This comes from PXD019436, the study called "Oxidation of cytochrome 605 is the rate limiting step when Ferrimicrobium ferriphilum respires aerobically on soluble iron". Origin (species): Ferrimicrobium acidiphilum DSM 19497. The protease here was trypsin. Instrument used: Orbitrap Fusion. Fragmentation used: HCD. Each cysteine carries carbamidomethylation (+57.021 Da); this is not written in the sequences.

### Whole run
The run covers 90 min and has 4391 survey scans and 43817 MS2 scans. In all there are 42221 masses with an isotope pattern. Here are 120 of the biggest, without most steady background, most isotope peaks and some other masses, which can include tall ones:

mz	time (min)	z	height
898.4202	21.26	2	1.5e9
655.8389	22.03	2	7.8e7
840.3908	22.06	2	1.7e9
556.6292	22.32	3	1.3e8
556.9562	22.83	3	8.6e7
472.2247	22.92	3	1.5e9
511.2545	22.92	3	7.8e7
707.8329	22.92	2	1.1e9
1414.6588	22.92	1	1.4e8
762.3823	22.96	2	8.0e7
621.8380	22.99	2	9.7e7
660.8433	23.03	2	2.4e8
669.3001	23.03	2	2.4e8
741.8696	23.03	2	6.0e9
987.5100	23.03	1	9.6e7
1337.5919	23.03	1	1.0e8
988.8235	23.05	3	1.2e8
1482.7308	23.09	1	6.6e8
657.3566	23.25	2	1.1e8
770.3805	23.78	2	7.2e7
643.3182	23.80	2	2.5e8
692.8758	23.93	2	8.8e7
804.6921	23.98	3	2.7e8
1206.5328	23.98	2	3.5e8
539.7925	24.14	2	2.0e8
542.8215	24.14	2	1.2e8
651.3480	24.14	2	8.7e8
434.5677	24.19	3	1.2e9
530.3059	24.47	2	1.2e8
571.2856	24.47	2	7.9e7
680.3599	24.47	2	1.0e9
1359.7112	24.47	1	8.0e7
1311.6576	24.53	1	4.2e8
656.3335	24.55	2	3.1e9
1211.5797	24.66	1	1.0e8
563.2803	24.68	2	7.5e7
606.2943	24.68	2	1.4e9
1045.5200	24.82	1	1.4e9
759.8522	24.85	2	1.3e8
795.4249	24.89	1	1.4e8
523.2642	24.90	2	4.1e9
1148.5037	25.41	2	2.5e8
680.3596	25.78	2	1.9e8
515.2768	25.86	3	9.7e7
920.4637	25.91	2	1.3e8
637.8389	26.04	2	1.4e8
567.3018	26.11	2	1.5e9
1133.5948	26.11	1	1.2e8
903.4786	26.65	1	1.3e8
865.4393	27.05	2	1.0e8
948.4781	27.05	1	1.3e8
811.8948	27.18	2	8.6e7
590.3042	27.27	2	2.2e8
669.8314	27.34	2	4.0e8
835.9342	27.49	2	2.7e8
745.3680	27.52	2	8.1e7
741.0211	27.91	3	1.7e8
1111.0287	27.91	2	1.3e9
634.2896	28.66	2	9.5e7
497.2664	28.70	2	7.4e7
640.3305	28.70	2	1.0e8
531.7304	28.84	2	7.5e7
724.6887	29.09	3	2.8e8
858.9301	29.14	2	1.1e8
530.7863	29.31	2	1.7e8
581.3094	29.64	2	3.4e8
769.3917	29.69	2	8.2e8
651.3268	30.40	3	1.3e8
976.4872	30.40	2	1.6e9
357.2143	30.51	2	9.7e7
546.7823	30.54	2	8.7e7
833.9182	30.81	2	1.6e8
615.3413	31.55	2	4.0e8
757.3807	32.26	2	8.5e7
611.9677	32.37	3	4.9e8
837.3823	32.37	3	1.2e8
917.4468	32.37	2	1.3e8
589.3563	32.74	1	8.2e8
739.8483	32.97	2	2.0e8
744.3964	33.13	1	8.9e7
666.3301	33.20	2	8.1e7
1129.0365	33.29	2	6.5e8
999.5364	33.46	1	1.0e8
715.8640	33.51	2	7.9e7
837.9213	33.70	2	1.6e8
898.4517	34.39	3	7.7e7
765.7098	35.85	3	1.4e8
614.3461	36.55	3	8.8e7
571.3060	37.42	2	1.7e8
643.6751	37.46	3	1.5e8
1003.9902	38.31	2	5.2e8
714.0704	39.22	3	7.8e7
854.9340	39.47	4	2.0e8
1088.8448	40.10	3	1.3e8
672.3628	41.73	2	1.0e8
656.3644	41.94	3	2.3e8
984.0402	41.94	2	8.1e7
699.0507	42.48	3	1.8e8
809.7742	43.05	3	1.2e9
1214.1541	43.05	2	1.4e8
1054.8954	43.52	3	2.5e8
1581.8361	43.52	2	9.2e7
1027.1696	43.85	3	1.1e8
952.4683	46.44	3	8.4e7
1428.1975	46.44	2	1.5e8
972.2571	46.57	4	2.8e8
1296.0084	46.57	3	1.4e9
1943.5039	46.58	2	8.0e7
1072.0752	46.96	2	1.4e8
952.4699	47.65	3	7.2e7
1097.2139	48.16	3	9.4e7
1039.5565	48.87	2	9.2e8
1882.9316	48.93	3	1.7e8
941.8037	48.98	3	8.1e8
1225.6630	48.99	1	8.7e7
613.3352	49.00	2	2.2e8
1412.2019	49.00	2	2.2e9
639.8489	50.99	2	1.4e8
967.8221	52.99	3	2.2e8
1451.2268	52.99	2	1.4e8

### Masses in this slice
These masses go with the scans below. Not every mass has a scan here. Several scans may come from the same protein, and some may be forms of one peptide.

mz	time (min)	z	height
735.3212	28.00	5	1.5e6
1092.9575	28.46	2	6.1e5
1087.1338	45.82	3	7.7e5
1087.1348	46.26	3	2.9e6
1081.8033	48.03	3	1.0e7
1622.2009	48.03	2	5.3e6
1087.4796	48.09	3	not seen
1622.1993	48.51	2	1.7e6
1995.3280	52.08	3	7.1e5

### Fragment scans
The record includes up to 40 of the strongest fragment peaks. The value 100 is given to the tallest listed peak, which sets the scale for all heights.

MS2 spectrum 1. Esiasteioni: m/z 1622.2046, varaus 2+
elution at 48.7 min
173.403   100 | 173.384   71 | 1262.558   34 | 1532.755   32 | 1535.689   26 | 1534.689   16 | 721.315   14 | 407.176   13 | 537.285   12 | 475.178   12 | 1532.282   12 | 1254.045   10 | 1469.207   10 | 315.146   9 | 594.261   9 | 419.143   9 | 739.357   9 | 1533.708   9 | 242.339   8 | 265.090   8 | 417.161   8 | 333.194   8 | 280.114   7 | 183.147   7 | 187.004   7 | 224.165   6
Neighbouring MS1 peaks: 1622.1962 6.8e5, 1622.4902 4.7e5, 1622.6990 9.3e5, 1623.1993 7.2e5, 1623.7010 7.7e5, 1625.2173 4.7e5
Fragment assignments: 333.194 -> y2, 537.285 -> y4, 739.357 -> y6, 1534.689 -> y15, 315.146 -> b2, 475.178 -> b3, 721.315 -> b5, 1535.689 -> y15 iso1
Best candidate: WQCFVPCGAGFLNGN(+0.98)GGAMASTGYMAGFWK
Certainty: 0.40
Not ruled out: WQCFVPCGAGFLN(+0.98)GNGGAMASTGYMAGFWK (0.20); something unlisted (0.40)

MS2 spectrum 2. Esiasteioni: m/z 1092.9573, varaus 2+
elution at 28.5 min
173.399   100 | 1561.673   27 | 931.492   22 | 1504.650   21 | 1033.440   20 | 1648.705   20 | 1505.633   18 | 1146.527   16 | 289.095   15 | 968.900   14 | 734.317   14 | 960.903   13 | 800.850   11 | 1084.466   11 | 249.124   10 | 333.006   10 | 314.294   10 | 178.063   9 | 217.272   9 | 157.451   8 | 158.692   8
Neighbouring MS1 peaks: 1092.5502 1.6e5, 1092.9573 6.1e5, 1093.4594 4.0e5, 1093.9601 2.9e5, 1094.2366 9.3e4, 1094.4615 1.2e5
Fragment assignments: 734.317 -> y6, 1033.440 -> y9, 1146.527 -> y10, 1504.650 -> y13, 1561.673 -> y14, 1648.705 -> y15, 968.900 -> y17²⁺, 249.124 -> b2
Best candidate: TFCQSGPCTINNAHNTESF
Certainty: 0.90

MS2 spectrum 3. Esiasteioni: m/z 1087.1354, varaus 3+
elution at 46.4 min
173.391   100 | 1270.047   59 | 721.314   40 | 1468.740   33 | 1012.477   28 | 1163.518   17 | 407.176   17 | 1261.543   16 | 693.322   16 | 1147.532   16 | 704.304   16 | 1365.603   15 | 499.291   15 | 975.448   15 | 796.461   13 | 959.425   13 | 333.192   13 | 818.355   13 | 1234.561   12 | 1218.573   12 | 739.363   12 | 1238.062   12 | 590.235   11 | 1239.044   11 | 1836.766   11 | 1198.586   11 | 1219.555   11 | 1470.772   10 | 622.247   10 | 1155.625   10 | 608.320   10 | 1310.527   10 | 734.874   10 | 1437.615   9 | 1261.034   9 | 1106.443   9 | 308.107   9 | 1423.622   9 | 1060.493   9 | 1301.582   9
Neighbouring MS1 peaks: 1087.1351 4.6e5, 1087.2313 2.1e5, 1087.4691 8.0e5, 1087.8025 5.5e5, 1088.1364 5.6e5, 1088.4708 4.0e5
Fragment assignments: 333.192 -> y2, 608.320 -> y5, 739.363 -> y6, 1060.493 -> y9, 1147.532 -> y10, 1218.573 -> y11, 1365.603 -> y12, 1836.766 -> y18, 975.448 -> y19²⁺, 1270.047 -> y25²⁺, 622.247 -> b4, 721.314 -> b5, 818.355 -> b6, 1106.443 -> b9, 1310.527 -> b11, 1423.622 -> b12, 1261.034 -> y25-H2O²⁺, 1261.543 -> y25-NH3²⁺, 693.322 -> a5, 308.107 -> internal CF, 407.176 -> internal CFV
Best candidate: WQCFVPCGAGFLNGN(+0.98)GGAM(+15.99)ASTGYMAGFWK
Certainty: 0.30
Not ruled out: WQCFVPCGAGFLN(+0.98)GNGGAM(+15.99)ASTGYMAGFWK (0.30); WQCFVPCGAGFLNGN(+0.98)GGAMASTGYM(+15.99)AGFWK (0.25); something unlisted (0.15)
The fragments leave the site open.

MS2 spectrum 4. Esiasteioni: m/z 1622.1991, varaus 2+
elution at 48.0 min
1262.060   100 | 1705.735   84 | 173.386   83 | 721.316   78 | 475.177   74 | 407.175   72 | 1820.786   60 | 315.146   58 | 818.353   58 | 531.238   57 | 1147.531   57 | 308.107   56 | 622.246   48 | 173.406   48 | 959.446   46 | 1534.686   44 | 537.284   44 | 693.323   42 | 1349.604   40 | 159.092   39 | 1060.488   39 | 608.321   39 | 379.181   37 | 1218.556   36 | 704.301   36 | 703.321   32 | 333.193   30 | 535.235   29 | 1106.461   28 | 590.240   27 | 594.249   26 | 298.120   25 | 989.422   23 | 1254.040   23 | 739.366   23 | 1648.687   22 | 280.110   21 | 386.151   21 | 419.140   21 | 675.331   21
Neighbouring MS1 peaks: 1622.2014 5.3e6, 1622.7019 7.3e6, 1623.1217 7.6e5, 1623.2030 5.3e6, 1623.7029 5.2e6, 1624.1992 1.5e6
Fragment assignments: 333.193 -> y2, 537.284 -> y4, 608.321 -> y5, 739.366 -> y6, 959.446 -> y8, 1060.488 -> y9, 1147.531 -> y10, 1218.556 -> y11, 1349.604 -> y12, 1534.686 -> y15, 1705.735 -> y17, 1820.786 -> y18, 1262.060 -> y25²⁺, 315.146 -> b2, 475.177 -> b3, 622.246 -> b4, 721.316 -> b5, 1106.461 -> b9, 298.120 -> b2-NH3, 594.249 -> a4, 693.323 -> a5, 280.110 -> internal CF-CO, 308.107 -> internal CF, 386.151 -> internal PCGA, 407.175 -> internal CFV, 535.235 -> internal QCFV, 590.240 -> internal PCGAGF, 159.092 -> W immonium
Best candidate: WQCFVPCGAGFLN(+0.98)GNGGAMASTGYMAGFWK
Certainty: 0.90
Not ruled out: WQCFVPCGAGFLNGN(+0.98)GGAMASTGYMAGFWK (0.05)
The fragments leave the site open.

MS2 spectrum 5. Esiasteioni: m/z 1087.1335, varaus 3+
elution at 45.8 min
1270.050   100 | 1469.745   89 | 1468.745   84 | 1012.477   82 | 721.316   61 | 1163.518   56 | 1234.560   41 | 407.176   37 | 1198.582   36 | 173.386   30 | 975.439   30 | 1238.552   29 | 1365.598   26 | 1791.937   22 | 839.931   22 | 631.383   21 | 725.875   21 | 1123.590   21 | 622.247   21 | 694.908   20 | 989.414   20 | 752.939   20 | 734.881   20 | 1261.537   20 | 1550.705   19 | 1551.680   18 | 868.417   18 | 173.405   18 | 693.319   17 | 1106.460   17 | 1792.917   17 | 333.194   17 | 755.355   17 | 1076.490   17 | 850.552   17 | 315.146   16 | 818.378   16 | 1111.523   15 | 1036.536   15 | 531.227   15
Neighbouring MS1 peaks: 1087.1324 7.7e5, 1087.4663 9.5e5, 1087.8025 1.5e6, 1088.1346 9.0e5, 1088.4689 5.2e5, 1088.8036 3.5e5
Fragment assignments: 333.194 -> y2, 755.355 -> y6, 975.439 -> y8, 1076.490 -> y9, 1163.518 -> y10, 1234.560 -> y11, 1365.598 -> y12, 1270.050 -> y25²⁺, 315.146 -> b2, 622.247 -> b4, 721.316 -> b5, 1106.460 -> b9, 1261.537 -> y25-NH3²⁺, 693.319 -> a5, 407.176 -> internal CFV
Best candidate: WQCFVPCGAGFLN(+0.98)GNGGAMASTGYM(+15.99)AGFWK
Certainty: 0.50
Not ruled out: WQCFVPCGAGFLNGN(+0.98)GGAMASTGYM(+15.99)AGFWK (0.40)

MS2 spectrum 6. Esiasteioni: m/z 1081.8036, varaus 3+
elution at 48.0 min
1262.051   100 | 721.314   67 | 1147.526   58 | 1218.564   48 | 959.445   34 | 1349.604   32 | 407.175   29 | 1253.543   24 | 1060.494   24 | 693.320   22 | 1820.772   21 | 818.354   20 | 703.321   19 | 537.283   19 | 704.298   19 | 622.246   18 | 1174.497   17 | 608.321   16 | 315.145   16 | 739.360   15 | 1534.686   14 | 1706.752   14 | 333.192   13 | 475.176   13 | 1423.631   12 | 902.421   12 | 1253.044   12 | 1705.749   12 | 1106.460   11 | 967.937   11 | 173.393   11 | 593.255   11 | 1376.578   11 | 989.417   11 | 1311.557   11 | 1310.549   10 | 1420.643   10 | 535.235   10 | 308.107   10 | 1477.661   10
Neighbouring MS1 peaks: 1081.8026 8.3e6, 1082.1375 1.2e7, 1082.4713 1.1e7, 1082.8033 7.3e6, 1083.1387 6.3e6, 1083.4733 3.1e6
The same neutral mass as scan 4, in a different charge state and at about the same time. The peaks in common include that scan's y9, y10, y11, y12, y15, y17, y18 and y25²⁺.
Fragment assignments: 333.192 -> y2, 537.283 -> y4, 608.321 -> y5, 739.360 -> y6, 902.421 -> y7, 959.445 -> y8, 1060.494 -> y9, 1147.526 -> y10, 1218.564 -> y11, 1349.604 -> y12, 1420.643 -> y13, 1477.661 -> y14, 1534.686 -> y15, 1705.749 -> y17, 1820.772 -> y18, 1262.051 -> y25²⁺, 315.145 -> b2, 475.176 -> b3, 622.246 -> b4, 721.314 -> b5, 1106.460 -> b9, 1310.549 -> b11, 1423.631 -> b12, 1253.044 -> y25-H2O²⁺, 1253.543 -> y25-NH3²⁺, 693.320 -> a5, 308.107 -> internal CF, 407.175 -> internal CFV, 535.235 -> internal QCFV, 1311.557 -> b11 iso1, 1706.752 -> y17 iso1
Best candidate: WQCFVPCGAGFLN(+0.98)GNGGAMASTGYMAGFWK
Certainty: 0.80
Not ruled out: WQCFVPCGAGFLNGN(+0.98)GGAMASTGYMAGFWK (0.20)
The fragments leave the site open.

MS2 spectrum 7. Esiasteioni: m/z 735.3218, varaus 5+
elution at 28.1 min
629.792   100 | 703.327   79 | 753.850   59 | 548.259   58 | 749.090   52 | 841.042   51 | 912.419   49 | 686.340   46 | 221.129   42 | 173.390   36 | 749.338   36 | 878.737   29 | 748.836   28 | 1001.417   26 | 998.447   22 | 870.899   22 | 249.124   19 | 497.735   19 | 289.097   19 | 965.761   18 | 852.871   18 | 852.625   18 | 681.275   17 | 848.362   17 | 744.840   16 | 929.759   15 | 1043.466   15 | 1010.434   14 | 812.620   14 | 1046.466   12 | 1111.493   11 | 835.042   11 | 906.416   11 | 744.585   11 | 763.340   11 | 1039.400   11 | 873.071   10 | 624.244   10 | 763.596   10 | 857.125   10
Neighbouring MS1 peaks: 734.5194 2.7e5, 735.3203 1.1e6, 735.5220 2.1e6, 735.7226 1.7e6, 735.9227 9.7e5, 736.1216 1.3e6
Fragment assignments: 686.340 -> y5, 497.735 -> y8²⁺, 548.259 -> y9²⁺, 629.792 -> y10²⁺, 703.327 -> y11²⁺, 753.850 -> y12²⁺, 870.899 -> y14²⁺, 1111.493 -> y18²⁺, 841.042 -> y21³⁺, 878.737 -> y22³⁺, 912.419 -> y23³⁺, 965.761 -> y24³⁺, 249.124 -> b2, 624.244 -> b5, 681.275 -> b6, 1039.400 -> b9, 744.840 -> y12-H2O²⁺, 1001.417 -> b18-H2O²⁺, 221.129 -> a2, 289.097 -> internal CQ
Best candidate: TFCQSGPCTINNAHNTESFTFYTGNHPHNYR
Certainty: 0.99

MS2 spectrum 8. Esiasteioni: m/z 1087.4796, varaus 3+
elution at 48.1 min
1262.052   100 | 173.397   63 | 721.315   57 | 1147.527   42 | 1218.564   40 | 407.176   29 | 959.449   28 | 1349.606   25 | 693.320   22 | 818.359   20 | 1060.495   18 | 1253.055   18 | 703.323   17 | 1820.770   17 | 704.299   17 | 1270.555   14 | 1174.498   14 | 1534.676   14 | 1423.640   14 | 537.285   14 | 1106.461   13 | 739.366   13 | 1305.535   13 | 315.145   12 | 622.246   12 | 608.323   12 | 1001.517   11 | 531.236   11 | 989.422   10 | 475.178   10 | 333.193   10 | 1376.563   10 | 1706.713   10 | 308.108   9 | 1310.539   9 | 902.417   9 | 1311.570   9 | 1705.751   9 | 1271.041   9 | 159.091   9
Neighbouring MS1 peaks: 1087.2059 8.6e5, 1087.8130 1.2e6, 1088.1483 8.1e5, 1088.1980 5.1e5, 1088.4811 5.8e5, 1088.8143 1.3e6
Fragment assignments: 333.193 -> y2, 537.285 -> y4, 608.323 -> y5, 739.366 -> y6, 902.417 -> y7, 959.449 -> y8, 1060.495 -> y9, 1147.527 -> y10, 1218.564 -> y11, 315.145 -> b2, 475.178 -> b3, 622.246 -> b4, 721.315 -> b5, 818.359 -> b6, 1106.461 -> b9, 1310.539 -> b11, 1423.640 -> b12, 704.299 -> b5-NH3, 693.320 -> a5, 308.108 -> internal CF, 407.176 -> internal CFV, 159.091 -> W immonium
Best candidate: WQCFVPCGAGFLNGNGGAM(+15.99)ASTGYMAGFWK with an M+2 precursor
Certainty: 0.55
Not ruled out: WQCFVP(+15.99)CGAGFLNGNGGAMASTGYMAGFWK with an M+2 precursor (0.40)
The fragments leave the site open.

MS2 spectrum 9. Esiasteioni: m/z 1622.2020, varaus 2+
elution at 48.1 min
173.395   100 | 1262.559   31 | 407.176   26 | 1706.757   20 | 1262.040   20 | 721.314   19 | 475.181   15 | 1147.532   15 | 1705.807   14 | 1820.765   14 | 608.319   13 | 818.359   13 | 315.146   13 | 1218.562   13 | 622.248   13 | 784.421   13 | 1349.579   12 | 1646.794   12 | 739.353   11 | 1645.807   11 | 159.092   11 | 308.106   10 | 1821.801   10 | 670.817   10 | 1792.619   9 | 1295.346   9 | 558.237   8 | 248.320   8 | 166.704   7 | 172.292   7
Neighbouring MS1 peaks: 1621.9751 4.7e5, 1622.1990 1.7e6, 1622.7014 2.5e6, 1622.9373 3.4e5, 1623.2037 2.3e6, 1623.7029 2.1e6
The same precursor as scan 4 and at about the same time. A modification may sit on another residue here, which would move the fragments between the two sites. Recurring here: scan 4's b5, y5, y6, y10, y11, y12, y18 and y25²⁺.
Fragment assignments: 608.319 -> y5, 739.353 -> y6, 1147.532 -> y10, 1218.562 -> y11, 1349.579 -> y12, 1706.757 -> y17, 1820.765 -> y18, 1262.040 -> y25²⁺, 315.146 -> b2, 475.181 -> b3, 622.248 -> b4, 721.314 -> b5, 818.359 -> b6, 308.106 -> internal CF, 407.176 -> internal CFV, 159.092 -> W immonium
Best candidate: WQCFVPCGAGFLNGN(+0.98)GGAMASTGYMAGFWK
Certainty: 0.55
Not ruled out: WQCFVPCGAGFLN(+0.98)GNGGAMASTGYMAGFWK (0.25); something unlisted (0.20)
The fragments leave the site open.

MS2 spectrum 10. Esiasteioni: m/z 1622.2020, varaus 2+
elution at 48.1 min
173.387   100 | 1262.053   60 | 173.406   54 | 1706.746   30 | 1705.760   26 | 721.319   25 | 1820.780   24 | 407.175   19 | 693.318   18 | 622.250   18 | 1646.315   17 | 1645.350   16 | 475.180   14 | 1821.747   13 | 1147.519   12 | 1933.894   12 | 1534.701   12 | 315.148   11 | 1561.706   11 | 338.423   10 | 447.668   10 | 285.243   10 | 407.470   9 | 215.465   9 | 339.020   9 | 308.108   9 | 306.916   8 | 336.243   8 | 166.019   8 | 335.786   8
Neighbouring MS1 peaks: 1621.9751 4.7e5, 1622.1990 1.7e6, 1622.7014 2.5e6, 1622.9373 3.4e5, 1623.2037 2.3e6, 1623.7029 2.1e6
The same precursor as scan 4 and at about the same time. Recurring here: that scan's b3, b4, b5, y10, y15, y17, y18 and y25²⁺.
Fragment assignments: 1147.519 -> y10, 1534.701 -> y15, 1705.760 -> y17, 1820.780 -> y18, 1933.894 -> y19, 1262.053 -> y25²⁺, 315.148 -> b2, 475.180 -> b3, 622.250 -> b4, 721.319 -> b5, 407.175 -> internal CFV
Best candidate: WQCFVPCGAGFLN(+0.98)GNGGAMASTGYMAGFWK
Certainty: 0.60
Not ruled out: WQCFVPCGAGFLNGN(+0.98)GGAMASTGYMAGFWK (0.30)
The fragments leave the site open.

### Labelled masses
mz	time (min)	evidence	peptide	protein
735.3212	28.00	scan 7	TFCQSGPCTINNAHNTESFTFYTGNHPHNYR	Uncharacterized protein (A0A0D8FU75)
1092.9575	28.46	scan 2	TFCQSGPCTINNAHNTESF	Uncharacterized protein (A0A0D8FU75)
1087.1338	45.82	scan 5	WQCFVPCGAGFLN(+0.98)GNGGAMASTGYM(+15.99)AGFWK (uncertain)	Uncharacterized protein (A0A0D8FU75)
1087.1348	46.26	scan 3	WQCFVPCGAGFLNGN(+0.98)GGAM(+15.99)ASTGYMAGFWK (site uncertain)	Uncharacterized protein (A0A0D8FU75)
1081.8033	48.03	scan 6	WQCFVPCGAGFLN(+0.98)GNGGAMASTGYMAGFWK (site uncertain)	Uncharacterized protein (A0A0D8FU75)
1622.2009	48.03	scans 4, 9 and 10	WQCFVPCGAGFLN(+0.98)GNGGAMASTGYMAGFWK (site uncertain)	Uncharacterized protein (A0A0D8FU75)
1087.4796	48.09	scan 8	WQCFVPCGAGFLNGNGGAM(+15.99)ASTGYMAGFWK with an M+2 precursor (site uncertain)	Uncharacterized protein (A0A0D8FU75)
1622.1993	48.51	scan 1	WQCFVPCGAGFLNGN(+0.98)GGAMASTGYMAGFWK (only a guess)	Uncharacterized protein (A0A0D8FU75), if the peptide is right
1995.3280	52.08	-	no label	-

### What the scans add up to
- Scans 2, 3, 4, 5, 6, 7, 8 and 10: 3 peptides of Uncharacterized protein (FEAC_24950, A0A0D8FU75). These scans cover residues 163-223 of its 226 residues. Scans 1 and 9 may belong here too.